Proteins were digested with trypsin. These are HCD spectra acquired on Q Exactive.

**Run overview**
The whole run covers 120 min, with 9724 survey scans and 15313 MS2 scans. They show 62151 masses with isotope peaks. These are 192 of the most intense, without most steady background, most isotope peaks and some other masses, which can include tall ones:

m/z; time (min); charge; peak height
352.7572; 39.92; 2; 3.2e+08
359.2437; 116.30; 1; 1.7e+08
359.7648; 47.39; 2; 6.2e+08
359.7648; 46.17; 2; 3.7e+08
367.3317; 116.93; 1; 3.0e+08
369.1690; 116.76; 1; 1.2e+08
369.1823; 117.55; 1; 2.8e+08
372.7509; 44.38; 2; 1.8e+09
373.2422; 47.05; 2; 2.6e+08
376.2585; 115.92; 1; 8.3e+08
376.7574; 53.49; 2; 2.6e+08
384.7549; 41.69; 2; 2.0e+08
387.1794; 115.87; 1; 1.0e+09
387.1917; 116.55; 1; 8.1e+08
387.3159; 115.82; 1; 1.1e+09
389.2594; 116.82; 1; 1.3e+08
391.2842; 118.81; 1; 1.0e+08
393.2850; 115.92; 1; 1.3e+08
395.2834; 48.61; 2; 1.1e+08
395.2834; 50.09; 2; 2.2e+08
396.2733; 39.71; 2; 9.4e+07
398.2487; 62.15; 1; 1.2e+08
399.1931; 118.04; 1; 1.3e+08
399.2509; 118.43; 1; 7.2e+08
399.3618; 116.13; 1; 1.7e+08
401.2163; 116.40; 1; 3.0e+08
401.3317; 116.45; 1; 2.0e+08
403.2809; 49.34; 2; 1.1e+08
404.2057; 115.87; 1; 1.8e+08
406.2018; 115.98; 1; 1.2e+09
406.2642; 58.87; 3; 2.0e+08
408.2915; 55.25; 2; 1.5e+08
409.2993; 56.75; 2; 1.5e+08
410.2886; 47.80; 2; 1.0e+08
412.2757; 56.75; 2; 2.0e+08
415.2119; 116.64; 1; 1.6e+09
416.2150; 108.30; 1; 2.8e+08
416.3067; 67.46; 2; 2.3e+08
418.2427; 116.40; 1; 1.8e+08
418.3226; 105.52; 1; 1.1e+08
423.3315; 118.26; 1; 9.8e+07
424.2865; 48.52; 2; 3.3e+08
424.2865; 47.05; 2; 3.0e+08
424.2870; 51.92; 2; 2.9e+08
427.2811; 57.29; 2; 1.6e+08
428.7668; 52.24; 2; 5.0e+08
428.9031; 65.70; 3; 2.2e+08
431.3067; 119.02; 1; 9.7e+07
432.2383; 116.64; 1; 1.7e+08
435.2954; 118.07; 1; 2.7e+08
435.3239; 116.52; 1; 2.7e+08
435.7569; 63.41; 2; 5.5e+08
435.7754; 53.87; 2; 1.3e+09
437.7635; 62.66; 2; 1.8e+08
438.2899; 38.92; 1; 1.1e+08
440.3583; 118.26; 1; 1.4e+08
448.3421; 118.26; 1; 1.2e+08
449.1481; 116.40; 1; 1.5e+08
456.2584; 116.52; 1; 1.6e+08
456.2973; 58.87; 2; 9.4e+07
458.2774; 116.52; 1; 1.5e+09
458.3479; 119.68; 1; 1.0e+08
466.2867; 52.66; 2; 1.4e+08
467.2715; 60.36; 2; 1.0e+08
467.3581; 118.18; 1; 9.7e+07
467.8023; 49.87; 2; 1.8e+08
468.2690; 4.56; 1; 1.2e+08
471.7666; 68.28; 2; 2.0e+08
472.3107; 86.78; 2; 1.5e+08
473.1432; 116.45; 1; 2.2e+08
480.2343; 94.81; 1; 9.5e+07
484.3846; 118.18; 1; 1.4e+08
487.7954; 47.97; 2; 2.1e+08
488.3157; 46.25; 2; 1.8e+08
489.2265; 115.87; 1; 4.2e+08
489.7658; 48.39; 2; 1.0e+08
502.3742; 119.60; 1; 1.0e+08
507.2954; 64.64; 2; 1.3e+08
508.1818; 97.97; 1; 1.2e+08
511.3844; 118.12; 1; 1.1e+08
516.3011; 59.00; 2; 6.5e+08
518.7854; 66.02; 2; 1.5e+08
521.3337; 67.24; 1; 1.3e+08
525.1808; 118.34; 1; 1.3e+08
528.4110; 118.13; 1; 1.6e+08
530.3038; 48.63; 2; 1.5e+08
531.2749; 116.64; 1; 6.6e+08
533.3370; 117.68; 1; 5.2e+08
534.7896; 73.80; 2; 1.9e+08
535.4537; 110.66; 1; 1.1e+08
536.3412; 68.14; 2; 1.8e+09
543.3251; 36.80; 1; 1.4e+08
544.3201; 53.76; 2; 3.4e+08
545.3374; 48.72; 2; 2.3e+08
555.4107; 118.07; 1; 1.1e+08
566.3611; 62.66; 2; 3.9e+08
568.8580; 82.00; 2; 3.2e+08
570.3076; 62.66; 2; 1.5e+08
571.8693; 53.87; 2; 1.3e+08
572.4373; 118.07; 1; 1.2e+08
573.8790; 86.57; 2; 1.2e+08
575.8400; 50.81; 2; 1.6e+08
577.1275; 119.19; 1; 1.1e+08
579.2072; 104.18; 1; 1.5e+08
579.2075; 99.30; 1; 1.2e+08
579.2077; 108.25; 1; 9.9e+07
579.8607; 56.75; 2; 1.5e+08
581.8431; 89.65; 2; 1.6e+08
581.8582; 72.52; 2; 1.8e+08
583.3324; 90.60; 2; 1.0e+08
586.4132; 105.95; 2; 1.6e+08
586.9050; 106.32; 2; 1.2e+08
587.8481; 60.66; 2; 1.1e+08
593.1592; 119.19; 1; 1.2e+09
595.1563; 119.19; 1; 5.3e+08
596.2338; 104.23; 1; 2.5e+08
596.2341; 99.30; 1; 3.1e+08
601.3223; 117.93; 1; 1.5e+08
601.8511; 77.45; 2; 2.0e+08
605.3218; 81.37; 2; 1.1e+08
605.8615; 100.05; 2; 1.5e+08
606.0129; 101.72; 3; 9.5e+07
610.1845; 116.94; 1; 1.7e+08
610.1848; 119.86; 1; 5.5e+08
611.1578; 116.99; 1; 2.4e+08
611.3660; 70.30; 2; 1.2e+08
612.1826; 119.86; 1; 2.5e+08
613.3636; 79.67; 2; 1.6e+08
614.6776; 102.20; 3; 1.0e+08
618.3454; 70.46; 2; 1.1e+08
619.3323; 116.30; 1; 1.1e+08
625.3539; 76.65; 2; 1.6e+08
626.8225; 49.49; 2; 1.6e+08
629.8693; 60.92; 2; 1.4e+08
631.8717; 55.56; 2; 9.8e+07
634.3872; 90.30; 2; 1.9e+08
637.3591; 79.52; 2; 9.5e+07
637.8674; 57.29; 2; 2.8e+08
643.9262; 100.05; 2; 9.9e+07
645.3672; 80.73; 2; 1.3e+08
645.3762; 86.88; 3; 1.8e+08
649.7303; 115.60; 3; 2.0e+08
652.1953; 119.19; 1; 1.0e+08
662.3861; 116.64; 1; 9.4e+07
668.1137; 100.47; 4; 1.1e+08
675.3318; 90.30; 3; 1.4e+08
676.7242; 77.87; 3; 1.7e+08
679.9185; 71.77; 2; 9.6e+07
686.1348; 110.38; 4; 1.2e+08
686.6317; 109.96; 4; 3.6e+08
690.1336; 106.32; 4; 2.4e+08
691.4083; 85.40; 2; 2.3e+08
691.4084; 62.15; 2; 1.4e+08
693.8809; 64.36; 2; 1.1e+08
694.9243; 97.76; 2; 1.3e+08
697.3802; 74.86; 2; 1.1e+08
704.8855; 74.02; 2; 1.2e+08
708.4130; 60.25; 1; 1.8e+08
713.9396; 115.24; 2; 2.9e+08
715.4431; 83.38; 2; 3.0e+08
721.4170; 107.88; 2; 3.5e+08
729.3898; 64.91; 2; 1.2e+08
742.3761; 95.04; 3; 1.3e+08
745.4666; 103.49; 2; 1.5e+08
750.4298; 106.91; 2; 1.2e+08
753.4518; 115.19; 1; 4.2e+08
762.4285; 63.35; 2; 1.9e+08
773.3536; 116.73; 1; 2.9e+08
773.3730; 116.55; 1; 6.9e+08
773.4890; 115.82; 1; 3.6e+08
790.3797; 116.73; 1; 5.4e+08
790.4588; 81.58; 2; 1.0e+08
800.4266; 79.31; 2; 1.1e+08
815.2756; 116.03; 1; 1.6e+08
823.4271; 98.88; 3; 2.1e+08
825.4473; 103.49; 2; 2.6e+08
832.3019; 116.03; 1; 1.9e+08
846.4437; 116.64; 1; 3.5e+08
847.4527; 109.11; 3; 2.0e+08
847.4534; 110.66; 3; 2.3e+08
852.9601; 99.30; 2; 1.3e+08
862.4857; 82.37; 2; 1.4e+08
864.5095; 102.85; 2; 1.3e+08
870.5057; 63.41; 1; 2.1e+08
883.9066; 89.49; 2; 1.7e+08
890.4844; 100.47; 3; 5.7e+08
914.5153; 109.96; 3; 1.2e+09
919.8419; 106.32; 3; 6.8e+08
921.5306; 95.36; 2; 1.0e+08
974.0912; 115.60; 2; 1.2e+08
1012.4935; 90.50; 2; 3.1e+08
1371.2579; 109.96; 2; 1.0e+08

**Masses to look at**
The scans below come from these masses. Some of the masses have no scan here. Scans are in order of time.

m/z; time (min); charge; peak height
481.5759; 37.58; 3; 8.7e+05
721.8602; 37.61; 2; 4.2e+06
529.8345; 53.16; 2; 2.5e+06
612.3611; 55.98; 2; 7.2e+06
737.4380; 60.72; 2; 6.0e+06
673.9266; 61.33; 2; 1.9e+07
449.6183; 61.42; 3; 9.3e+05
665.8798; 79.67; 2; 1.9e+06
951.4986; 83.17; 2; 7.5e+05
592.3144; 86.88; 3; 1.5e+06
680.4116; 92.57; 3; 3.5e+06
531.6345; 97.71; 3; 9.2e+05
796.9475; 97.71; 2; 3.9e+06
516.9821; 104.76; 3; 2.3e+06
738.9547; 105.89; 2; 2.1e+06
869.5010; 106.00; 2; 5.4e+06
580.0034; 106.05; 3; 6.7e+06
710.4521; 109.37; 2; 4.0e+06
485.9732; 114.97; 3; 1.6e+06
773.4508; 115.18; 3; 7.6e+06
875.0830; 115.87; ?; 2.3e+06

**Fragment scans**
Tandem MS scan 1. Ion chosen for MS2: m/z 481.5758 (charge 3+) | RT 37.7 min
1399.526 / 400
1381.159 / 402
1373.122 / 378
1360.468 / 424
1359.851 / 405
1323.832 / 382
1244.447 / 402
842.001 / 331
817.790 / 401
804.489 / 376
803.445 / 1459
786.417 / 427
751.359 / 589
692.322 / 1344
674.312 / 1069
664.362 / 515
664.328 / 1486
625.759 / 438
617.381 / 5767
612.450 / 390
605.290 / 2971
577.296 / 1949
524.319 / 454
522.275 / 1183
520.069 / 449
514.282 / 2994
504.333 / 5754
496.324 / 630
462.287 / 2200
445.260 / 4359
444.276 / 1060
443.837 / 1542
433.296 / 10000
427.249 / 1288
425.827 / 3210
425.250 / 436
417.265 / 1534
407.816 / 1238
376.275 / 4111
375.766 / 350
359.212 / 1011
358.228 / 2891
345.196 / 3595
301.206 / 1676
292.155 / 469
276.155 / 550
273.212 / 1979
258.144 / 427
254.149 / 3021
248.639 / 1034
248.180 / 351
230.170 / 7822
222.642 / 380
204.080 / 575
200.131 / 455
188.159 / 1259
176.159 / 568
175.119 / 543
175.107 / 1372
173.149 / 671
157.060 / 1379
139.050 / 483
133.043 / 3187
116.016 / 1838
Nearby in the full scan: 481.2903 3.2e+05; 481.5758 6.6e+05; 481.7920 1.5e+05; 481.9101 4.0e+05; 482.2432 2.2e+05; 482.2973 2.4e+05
Matched peaks:
y(1) 376.275
y(2) 433.296
y(3) 504.333
y(4) 664.362
b(1) 301.206
b(2) 358.228
b(3) 445.260
b(4) 605.290
b(5) 692.322
b(3)-H2O 427.249
b(5)-H2O 674.312
a(1) 273.212
a(3) 417.265
a(4) 577.296
a(5) 664.328
imm(C(cam)) 133.043
whole tag 230.170
Assignment: [TMT6plex]-AGSC[Carbamidomethyl]SSC[Carbamidomethyl]AGK[TMT6plex] (prob. 99%)

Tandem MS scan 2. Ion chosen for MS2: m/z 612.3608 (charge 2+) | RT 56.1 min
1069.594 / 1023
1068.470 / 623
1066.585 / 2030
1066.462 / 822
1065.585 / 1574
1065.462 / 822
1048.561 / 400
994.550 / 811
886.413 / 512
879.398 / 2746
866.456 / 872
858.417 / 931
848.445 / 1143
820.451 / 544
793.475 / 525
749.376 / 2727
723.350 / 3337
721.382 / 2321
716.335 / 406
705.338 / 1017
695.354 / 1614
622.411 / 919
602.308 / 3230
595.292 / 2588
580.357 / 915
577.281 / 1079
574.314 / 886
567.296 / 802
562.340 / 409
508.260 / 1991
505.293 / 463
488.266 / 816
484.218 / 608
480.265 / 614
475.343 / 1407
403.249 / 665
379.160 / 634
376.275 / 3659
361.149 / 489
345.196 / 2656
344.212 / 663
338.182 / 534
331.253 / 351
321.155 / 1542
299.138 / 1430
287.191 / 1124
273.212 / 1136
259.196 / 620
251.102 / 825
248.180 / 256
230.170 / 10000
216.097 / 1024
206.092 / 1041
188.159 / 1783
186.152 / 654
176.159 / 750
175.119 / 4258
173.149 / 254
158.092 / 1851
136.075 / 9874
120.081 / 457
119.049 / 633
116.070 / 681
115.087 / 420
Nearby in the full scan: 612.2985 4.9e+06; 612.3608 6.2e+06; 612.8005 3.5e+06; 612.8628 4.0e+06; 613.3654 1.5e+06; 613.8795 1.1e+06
Matched peaks:
y(1) 376.275
y(2) 475.343
y(3) 622.411
y(5) 793.475
b(1) 287.191
b(2) 344.212
b(4) 488.266
b(5) 602.308
b(6) 749.376
b(7) 848.445
a(1) 259.196
a(3) 403.249
a(5) 574.314
a(6) 721.382
a(7) 820.451
imm(F) 120.081
whole tag 230.170
Assignment: [TMT6plex]-GGSGNFVK[TMT6plex] (prob. 99%)

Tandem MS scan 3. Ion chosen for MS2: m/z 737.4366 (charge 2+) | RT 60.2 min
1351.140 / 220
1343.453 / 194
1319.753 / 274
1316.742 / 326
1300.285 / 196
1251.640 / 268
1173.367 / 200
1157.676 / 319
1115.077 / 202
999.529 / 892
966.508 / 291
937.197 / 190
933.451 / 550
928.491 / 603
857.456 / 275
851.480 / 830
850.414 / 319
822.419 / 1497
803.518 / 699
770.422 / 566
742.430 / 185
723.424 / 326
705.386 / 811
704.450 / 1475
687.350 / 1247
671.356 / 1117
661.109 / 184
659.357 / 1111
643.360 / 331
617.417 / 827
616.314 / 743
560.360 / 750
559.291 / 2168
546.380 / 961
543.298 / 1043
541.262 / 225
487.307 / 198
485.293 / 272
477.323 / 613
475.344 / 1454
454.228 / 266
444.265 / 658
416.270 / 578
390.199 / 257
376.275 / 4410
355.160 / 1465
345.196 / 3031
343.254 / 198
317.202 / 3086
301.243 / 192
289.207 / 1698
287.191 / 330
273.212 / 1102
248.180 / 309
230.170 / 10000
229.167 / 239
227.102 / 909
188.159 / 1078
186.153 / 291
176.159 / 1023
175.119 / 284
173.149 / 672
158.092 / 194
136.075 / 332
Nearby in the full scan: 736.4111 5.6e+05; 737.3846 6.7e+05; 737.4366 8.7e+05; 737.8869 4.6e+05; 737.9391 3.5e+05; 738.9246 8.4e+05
Matched peaks:
y(1) 376.275
y(2) 475.344
y(3) 546.380
y(4) 617.417
y(5) 704.450
y(6) 803.518
y(9) 1157.676
b(1) 317.202
b(3) 543.298
b(4) 671.356
b(5) 770.422
b(6) 857.456
b(7) 928.491
b(8) 999.529
a(1) 289.207
a(4) 643.360
a(5) 742.430
internal-PEQ 355.160
internal-PEQV 454.228
internal-PEQVS 541.262
whole tag 230.170
Assignment: [TMT6plex]-SPEQVSAAVK[TMT6plex] (prob. 99%)

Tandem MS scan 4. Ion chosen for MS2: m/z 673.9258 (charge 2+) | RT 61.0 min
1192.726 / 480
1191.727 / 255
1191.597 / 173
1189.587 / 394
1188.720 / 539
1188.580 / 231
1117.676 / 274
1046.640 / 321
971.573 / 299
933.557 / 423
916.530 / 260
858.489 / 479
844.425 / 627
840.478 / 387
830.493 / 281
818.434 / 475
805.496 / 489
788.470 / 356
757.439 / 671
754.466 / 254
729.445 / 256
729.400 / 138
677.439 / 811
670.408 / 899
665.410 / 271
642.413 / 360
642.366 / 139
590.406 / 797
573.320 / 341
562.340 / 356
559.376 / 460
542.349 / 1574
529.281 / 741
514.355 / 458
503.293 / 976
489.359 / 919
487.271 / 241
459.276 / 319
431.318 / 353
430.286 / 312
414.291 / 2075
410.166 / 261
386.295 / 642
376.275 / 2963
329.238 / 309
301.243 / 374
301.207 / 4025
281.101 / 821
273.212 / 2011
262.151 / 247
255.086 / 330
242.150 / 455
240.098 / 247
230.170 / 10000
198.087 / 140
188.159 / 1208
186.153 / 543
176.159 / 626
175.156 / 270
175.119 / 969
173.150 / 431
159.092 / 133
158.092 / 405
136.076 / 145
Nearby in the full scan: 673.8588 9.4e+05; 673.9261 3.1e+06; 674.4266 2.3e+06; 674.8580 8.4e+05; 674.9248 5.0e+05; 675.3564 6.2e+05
Matched peaks:
y(1) 376.275
y(2) 489.359
y(3) 590.406
y(4) 677.439
y(5) 805.496
y(6) 933.557
y(7) 1046.640
b(1) 301.207
b(2) 414.291
b(3) 542.349
b(4) 670.408
b(5) 757.439
b(6) 858.489
b(7) 971.573
y(5)-NH3 788.470
y(6)-NH3 916.530
b(6)-H2O 840.478
a(1) 273.212
a(2) 386.295
a(3) 514.355
a(4) 642.413
a(5) 729.445
a(6) 830.493
prec-NH3++ 665.410
internal-LQ 242.150
whole tag 230.170
Assignment: [TMT6plex]-ALQQSTLK[TMT6plex] (prob. 99%)

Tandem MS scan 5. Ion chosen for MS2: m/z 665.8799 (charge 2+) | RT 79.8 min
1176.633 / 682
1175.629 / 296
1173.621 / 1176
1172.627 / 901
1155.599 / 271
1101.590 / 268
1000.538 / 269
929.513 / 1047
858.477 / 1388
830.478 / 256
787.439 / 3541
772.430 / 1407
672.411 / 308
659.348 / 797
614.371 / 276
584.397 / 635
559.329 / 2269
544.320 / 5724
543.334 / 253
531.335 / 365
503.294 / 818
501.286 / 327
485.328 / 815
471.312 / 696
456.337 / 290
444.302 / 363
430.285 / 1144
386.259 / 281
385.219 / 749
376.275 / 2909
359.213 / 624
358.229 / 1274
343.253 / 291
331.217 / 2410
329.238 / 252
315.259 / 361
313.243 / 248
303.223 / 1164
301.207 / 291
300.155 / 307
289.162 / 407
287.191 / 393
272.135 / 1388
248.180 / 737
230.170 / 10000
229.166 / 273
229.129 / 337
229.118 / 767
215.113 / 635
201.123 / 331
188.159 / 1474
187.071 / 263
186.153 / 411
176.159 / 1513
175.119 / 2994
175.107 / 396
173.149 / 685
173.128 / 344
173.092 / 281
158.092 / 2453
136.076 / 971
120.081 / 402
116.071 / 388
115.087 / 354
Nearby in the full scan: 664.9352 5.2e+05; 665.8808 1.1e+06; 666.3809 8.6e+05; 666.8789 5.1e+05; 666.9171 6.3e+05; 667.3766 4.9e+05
Matched peaks:
y(1) 175.119
y(3) 289.162
y(6) 544.320
y(7) 659.348
y(8) 772.430
y(10) 1000.538
b(1) 331.217
b(2) 430.285
b(3) 559.329
b(4) 672.411
b(5) 787.439
b(6) 858.477
b(7) 929.513
y(1)-NH3 158.092
y(2)-NH3 215.113
y(3)-NH3 272.135
y(4)-NH3 385.219
a(1) 303.223
a(3) 531.335
a(6) 830.478
internal-DA 187.071
internal-VE-CO 201.123
internal-VE 229.118
internal-LDA 300.155
whole tag 230.170
Assignment: [TMT6plex]-TVELDAALGGR (prob. 99%)

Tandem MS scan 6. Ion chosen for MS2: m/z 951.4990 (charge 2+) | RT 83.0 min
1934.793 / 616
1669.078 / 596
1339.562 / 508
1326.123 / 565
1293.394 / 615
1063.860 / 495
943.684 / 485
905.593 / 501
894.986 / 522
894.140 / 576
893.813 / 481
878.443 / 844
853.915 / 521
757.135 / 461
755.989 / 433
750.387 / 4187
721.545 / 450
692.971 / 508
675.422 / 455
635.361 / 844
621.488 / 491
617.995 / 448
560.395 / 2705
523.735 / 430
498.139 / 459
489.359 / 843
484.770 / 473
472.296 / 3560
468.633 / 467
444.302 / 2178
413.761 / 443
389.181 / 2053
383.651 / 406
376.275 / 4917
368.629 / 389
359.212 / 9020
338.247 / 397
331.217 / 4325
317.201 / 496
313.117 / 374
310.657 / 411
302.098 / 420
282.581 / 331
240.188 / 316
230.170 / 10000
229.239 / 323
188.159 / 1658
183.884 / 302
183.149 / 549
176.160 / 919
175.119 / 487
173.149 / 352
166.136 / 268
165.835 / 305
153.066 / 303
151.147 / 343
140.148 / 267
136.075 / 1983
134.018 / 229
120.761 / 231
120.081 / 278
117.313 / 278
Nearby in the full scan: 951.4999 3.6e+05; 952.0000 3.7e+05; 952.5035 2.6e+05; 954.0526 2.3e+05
Matched peaks:
y(1) 376.275
y(2) 489.359
y(3) 560.395
y(4) 675.422
b(1) 359.212
b(2) 472.296
b(3) 635.361
b(4) 750.387
b(5) 878.443
a(1) 331.217
a(2) 444.302
internal-GED 302.098
imm(Y) 136.075
whole tag 230.170
Assignment: [TMT6plex]-EIYDQYGEDALK[TMT6plex] (prob. 99%)

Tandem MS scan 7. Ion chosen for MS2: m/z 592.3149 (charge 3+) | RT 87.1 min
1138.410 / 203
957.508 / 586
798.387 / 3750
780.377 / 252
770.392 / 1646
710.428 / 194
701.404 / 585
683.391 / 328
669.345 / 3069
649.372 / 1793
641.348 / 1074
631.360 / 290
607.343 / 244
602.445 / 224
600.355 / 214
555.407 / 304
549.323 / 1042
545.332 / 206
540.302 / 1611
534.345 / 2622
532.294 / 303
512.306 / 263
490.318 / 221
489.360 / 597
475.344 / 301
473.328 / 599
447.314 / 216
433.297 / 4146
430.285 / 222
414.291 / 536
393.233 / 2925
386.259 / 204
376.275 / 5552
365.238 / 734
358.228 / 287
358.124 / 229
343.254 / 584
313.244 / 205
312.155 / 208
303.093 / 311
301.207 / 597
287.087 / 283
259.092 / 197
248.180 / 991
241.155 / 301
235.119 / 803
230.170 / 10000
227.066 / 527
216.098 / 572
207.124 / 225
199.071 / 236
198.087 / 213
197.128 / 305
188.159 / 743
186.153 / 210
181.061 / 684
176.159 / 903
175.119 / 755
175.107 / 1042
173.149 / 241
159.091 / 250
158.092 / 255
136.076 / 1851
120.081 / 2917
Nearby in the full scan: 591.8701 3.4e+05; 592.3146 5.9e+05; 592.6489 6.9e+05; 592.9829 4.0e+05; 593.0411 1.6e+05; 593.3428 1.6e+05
Matched peaks:
y(1) 376.275
y(2) 433.297
y(3) 534.345
y(4) 649.372
b(1) 393.233
b(2) 540.302
b(3) 669.345
b(4) 798.387
y(4)-H2O 631.360
b(4)-H2O 780.377
a(1) 365.238
a(2) 512.306
a(3) 641.348
a(4) 770.392
internal-SQ-H2O 198.087
internal-SQ 216.098
internal-EE 259.092
imm(F) 120.081
imm(Y) 136.076
whole tag 230.170
Assignment: [TMT6plex]-YFEEISQDTGK[TMT6plex] (prob. 99%)

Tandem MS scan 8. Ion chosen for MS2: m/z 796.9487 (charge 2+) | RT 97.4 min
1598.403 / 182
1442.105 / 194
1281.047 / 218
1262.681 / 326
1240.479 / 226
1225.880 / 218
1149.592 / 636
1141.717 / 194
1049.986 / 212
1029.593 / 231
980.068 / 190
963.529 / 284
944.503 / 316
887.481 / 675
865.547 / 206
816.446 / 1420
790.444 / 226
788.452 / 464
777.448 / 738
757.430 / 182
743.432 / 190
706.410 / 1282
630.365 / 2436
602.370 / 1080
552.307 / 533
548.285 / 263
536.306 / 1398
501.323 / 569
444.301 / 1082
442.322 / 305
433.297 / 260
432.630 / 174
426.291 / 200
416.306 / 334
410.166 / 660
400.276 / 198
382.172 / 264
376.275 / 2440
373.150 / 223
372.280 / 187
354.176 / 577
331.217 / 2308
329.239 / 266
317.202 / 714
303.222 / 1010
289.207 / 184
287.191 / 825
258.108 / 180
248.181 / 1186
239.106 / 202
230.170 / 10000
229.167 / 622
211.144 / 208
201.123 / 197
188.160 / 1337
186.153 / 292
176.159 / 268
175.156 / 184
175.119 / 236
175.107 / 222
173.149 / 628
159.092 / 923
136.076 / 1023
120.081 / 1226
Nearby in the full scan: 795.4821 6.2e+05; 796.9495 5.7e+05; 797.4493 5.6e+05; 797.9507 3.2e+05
Matched peaks:
y(1) 376.275
y(2) 536.306
y(4) 706.410
y(5) 777.448
y(6) 963.529
y(8) 1149.592
y(9) 1262.681
b(1) 331.217
b(2) 444.301
b(3) 501.323
b(4) 630.365
b(5) 816.446
b(6) 887.481
b(7) 944.503
b(2)-H2O 426.291
a(1) 303.222
a(2) 416.306
a(4) 602.370
a(5) 788.452
internal-GEW 373.150
imm(W) 159.092
whole tag 230.170
Assignment: [TMT6plex]-TLGEWAGLC[Carbamidomethyl]K[TMT6plex] (prob. 99%)

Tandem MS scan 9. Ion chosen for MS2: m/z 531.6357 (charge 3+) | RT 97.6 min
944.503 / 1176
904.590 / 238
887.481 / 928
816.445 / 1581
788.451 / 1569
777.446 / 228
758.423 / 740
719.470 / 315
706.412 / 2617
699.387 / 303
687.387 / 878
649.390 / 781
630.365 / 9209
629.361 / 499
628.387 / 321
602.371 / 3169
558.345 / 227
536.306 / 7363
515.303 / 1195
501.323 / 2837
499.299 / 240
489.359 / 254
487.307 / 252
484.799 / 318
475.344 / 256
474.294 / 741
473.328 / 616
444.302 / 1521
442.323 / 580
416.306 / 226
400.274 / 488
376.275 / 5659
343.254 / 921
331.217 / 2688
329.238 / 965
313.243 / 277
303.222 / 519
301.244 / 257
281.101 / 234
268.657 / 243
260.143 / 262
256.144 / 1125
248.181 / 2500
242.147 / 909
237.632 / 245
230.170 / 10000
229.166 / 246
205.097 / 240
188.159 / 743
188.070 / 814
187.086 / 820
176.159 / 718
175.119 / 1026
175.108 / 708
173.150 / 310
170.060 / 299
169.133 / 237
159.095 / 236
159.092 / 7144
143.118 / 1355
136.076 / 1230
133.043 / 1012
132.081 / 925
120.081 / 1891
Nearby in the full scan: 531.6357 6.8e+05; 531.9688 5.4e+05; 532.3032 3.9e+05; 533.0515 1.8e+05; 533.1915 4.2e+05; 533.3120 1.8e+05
Same neutral mass as scan 8, at another charge and at about the same time. Shared peaks include scan 8's b(4), b(5), b(6), b(7), y(1), y(2), y(4) and y(5).
Matched peaks:
y(1) 376.275
y(2) 536.306
y(2)++ 268.657
y(3) 649.390
y(4) 706.412
y(5) 777.446
b(1) 331.217
b(2) 444.302
b(3) 501.323
b(4) 630.365
b(5) 816.445
b(6) 887.481
b(7) 944.503
y(2)-NH3++ 260.143
a(1) 303.222
a(2) 416.306
a(3) 473.328
a(4) 602.371
a(5) 788.451
internal-AGL 242.147
imm(C(cam)) 133.043
imm(W) 159.092
whole tag 230.170
Assignment: [TMT6plex]-TLGEWAGLC[Carbamidomethyl]K[TMT6plex] (prob. 99%)

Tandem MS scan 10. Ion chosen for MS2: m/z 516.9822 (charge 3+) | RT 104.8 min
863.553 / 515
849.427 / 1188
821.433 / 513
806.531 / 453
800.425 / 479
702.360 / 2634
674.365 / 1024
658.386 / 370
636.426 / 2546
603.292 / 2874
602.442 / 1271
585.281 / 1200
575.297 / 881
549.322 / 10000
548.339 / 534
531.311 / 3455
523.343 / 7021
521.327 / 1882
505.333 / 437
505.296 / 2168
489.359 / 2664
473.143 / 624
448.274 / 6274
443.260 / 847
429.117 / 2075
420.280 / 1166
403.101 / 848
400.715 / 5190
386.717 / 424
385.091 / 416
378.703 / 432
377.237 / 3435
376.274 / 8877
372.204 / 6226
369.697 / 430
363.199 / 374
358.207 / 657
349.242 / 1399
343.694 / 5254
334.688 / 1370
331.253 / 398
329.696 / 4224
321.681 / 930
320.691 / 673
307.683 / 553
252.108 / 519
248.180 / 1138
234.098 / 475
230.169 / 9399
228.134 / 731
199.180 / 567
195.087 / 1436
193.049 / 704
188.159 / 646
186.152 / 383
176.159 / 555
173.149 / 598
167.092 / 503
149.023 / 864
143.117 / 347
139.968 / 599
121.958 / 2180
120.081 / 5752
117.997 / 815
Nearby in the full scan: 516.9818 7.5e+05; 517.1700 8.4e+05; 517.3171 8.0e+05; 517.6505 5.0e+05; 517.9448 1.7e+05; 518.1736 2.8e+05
Matched peaks:
y(1) 376.274
y(2) 523.343
y(3) 636.426
y(5) 806.531
y(6) 863.553
b(1) 377.237
b(2) 448.274
b(3) 549.322
b(4)++ 343.694
b(5)++ 372.204
b(6) 800.425
b(6)++ 400.715
y(2)-H2O 505.333
b(3)-H2O 531.311
b(4)-H2O++ 334.688
b(5)-H2O++ 363.199
a(1) 349.242
a(2) 420.280
a(3) 521.327
internal-HG-CO 167.092
internal-HG 195.087
internal-GGI 228.134
internal-HGG 252.108
imm(F) 120.081
whole tag 230.169
Assignment: [TMT6plex]-FATHGGILFK[TMT6plex] (prob. 99%)

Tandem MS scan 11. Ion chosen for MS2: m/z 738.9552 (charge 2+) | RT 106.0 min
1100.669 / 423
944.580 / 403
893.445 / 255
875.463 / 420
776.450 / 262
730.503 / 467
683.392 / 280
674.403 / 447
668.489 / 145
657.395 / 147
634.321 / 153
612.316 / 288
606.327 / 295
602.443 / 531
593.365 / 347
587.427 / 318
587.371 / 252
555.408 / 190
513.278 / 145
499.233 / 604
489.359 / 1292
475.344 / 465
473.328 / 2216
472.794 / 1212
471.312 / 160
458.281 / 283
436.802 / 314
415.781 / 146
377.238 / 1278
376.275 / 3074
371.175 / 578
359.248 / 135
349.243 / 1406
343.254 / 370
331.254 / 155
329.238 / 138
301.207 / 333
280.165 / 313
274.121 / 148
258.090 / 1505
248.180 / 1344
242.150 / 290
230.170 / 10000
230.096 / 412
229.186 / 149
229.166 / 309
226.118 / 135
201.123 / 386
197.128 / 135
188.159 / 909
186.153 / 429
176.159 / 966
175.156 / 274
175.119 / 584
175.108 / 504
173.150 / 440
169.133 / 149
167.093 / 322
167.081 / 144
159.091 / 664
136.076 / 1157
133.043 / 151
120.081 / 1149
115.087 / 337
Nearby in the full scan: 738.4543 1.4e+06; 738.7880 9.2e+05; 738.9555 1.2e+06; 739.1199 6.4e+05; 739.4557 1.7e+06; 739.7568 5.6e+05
Matched peaks:
y(1) 376.275
y(2) 489.359
y(3) 602.443
y(4) 730.503
y(7) 1100.669
b(1) 377.238
b(3) 634.321
b(5) 875.463
y(1)-NH3 359.248
a(1) 349.243
a(3) 606.327
internal-PC[Carbamidomethyl]I 371.175
internal-PC[Carbamidomethyl]IQ 499.233
internal-PC[Carbamidomethyl]IQI 612.316
imm(F) 120.081
imm(C(cam)) 133.043
whole tag 230.170
Assignment: [TMT6plex]-FPC[Carbamidomethyl]IQIIK[TMT6plex] (prob. 99%)

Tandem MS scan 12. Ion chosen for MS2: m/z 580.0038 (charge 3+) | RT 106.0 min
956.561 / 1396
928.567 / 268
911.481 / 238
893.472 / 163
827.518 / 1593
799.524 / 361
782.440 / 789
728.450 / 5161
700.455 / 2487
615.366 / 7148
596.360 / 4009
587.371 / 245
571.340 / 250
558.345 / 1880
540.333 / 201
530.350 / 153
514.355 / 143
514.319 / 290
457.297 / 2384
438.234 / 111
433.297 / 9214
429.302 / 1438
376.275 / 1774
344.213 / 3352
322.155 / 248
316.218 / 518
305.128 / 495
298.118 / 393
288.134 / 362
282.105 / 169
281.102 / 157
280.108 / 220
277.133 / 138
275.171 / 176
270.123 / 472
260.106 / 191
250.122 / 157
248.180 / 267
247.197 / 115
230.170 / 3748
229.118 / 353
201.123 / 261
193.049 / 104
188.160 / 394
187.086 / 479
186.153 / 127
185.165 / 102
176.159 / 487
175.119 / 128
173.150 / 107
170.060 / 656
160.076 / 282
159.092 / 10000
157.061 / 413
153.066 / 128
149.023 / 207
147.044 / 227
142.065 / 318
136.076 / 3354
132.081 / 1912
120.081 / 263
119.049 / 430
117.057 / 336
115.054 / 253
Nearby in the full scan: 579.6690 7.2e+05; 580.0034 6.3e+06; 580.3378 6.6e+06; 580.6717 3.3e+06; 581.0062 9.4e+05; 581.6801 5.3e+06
Matched peaks:
y(1) 376.275
y(2) 433.297
y(3) 596.360
y(4) 782.440
y(5) 911.481
b(1) 344.213
b(2) 457.297
b(3) 558.345
b(4) 615.366
b(5) 728.450
b(6) 827.518
b(7) 956.561
y(5)-H2O 893.472
b(3)-H2O 540.333
a(1) 316.218
a(2) 429.302
a(3) 530.350
a(4) 587.371
a(5) 700.455
a(6) 799.524
a(7) 928.567
internal-VE-CO 201.123
internal-VE 229.118
imm(Y) 136.076
imm(W) 159.092
whole tag 230.170
Assignment: [TMT6plex]-NITGLVEWYGK[TMT6plex] (prob. 99%)

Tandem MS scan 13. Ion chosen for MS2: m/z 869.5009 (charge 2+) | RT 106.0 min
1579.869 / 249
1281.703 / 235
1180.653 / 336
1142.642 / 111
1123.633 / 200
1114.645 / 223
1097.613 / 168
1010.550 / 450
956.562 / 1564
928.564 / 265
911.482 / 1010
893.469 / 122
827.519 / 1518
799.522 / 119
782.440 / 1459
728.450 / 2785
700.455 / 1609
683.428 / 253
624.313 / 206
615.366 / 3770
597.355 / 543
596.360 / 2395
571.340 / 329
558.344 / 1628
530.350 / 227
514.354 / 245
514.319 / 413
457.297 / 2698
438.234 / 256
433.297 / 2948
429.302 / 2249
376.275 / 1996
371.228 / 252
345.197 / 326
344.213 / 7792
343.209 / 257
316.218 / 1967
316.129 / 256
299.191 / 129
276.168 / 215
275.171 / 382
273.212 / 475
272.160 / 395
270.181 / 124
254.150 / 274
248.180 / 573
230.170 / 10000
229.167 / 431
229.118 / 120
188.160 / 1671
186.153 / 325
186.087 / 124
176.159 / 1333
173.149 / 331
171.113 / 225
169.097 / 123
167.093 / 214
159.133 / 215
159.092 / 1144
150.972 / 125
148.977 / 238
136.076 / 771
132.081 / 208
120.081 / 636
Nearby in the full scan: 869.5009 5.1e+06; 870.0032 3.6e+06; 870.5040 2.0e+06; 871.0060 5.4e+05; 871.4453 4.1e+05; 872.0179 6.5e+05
The same neutral mass as scan 12, at another charge and at about the same time. The peaks in common include scan 12's b(5), b(6), b(7), y(1), y(2), y(3), y(4) and y(5).
Matched peaks:
y(1) 376.275
y(2) 433.297
y(3) 596.360
y(4) 782.440
y(5) 911.482
y(6) 1010.550
y(7) 1123.633
y(8) 1180.653
y(9) 1281.703
b(1) 344.213
b(2) 457.297
b(3) 558.344
b(4) 615.366
b(5) 728.450
b(6) 827.519
b(7) 956.562
b(8) 1142.642
y(5)-H2O 893.469
b(4)-H2O 597.355
a(1) 316.218
a(2) 429.302
a(3) 530.350
a(5) 700.455
a(6) 799.522
a(7) 928.564
a(8) 1114.645
internal-GL 171.113
internal-VE 229.118
internal-ITG-H2O 254.150
internal-GLV 270.181
internal-ITG 272.160
internal-EW 316.129
internal-TGLV 371.228
imm(Y) 136.076
imm(W) 159.092
whole tag 230.170
Assignment: [TMT6plex]-NITGLVEWYGK[TMT6plex] (prob. 99%)

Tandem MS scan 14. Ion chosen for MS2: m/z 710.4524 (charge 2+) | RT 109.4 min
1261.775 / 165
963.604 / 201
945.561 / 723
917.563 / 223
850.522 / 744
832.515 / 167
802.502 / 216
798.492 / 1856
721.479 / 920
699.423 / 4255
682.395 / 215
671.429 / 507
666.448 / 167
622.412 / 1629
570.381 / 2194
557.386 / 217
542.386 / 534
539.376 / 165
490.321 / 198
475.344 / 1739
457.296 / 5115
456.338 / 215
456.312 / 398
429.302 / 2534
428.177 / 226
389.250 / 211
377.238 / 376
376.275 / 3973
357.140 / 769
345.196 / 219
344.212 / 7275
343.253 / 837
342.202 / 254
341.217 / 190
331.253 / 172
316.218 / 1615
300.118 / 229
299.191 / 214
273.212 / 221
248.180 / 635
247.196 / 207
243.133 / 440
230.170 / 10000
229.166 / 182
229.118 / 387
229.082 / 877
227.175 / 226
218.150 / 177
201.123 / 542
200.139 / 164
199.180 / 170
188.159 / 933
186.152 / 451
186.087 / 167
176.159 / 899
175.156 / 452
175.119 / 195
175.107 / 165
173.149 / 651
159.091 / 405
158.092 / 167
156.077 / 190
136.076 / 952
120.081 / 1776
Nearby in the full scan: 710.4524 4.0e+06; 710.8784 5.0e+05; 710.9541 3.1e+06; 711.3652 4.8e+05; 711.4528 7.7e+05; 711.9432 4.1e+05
Matched peaks: none
Assignment: not identified

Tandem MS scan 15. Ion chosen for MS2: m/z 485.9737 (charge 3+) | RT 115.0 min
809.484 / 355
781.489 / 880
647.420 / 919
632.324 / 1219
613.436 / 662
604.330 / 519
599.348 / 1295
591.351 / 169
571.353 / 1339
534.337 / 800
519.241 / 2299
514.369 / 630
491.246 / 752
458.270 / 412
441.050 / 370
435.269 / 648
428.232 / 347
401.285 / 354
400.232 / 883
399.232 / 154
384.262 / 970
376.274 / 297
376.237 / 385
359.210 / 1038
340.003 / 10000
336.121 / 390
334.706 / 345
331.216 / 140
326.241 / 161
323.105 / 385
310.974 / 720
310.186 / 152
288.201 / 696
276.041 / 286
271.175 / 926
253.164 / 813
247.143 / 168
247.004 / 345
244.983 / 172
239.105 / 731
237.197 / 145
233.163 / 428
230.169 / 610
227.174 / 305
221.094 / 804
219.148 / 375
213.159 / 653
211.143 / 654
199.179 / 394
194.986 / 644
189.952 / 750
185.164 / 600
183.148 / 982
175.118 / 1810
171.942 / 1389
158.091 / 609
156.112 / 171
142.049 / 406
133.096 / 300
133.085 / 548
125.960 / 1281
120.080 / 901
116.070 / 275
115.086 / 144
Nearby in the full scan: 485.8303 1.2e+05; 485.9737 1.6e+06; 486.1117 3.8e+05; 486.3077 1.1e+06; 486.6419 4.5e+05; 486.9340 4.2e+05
Matched peaks:
y(1) 175.118
y(2) 288.201
y(3) 401.285
y(4) 514.369
y(5) 613.436
b(1) 359.210
b(2) 519.241
b(3) 632.324
y(1)-NH3 158.091
y(2)-NH3 271.175
y(3)-NH3 384.262
a(1) 331.216
a(2) 491.246
a(3) 604.330
internal-LVL 326.241
whole tag 230.169
Assignment: [TMT6plex]-EC[Carbamidomethyl]LPLVLIIR selected as M+1 (prob. 99%)

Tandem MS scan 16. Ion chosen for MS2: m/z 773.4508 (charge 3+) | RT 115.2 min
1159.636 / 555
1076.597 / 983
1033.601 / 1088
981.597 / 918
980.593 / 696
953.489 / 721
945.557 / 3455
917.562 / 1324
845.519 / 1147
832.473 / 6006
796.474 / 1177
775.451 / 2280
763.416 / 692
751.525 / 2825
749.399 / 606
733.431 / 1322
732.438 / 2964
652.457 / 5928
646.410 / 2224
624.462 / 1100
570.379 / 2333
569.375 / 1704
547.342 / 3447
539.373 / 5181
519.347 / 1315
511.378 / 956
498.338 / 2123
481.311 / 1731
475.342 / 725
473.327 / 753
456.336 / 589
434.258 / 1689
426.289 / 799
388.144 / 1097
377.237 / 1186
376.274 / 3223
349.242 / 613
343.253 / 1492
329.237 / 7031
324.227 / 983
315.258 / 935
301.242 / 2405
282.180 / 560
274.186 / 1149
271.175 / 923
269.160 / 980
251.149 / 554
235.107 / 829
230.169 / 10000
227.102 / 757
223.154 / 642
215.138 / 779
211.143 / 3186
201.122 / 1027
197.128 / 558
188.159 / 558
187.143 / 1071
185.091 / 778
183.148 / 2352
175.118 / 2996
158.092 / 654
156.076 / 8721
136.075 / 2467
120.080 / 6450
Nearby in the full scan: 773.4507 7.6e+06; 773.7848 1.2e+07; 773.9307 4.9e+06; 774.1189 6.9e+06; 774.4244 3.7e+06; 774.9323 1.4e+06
Matched peaks:
y(1) 175.118
y(4) 498.338
y(5) 569.375
y(6) 732.438
y(7) 845.519
y(9) 1033.601
b(1) 329.237
b(2) 426.289
b(3) 539.373
b(4) 652.457
b(5) 751.525
y(1)-NH3 158.092
y(2)-NH3 271.175
y(4)-NH3 481.311
a(1) 301.242
a(3) 511.378
a(4) 624.462
internal-APL 282.180
internal-PLI 324.227
internal-TGND 388.144
imm(F) 120.080
imm(Y) 136.075
whole tag 230.169
Assignment: [TMT6plex]-VPLIVTGNDFSTLYAPLIR (prob. 99%)

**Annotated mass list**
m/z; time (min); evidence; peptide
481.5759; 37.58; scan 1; [TMT6plex]-AGSC[Carbamidomethyl]SSC[Carbamidomethyl]AGK[TMT6plex]
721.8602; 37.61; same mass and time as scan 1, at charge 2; [TMT6plex]-AGSC[Carbamidomethyl]SSC[Carbamidomethyl]AGK[TMT6plex]
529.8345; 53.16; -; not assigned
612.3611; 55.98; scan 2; [TMT6plex]-GGSGNFVK[TMT6plex]
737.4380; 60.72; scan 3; [TMT6plex]-SPEQVSAAVK[TMT6plex]
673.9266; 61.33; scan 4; [TMT6plex]-ALQQSTLK[TMT6plex]
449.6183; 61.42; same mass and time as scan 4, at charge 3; [TMT6plex]-ALQQSTLK[TMT6plex]
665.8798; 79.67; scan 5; [TMT6plex]-TVELDAALGGR
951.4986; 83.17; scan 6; [TMT6plex]-EIYDQYGEDALK[TMT6plex]
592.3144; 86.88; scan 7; [TMT6plex]-YFEEISQDTGK[TMT6plex]
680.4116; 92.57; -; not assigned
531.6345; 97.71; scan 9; [TMT6plex]-TLGEWAGLC[Carbamidomethyl]K[TMT6plex]
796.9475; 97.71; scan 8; [TMT6plex]-TLGEWAGLC[Carbamidomethyl]K[TMT6plex]
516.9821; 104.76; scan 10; [TMT6plex]-FATHGGILFK[TMT6plex]
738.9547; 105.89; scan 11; [TMT6plex]-FPC[Carbamidomethyl]IQIIK[TMT6plex]
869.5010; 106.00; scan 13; [TMT6plex]-NITGLVEWYGK[TMT6plex]
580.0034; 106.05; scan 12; [TMT6plex]-NITGLVEWYGK[TMT6plex]
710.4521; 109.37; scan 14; not assigned
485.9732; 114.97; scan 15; [TMT6plex]-EC[Carbamidomethyl]LPLVLIIR selected as M+1
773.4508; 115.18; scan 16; [TMT6plex]-VPLIVTGNDFSTLYAPLIR
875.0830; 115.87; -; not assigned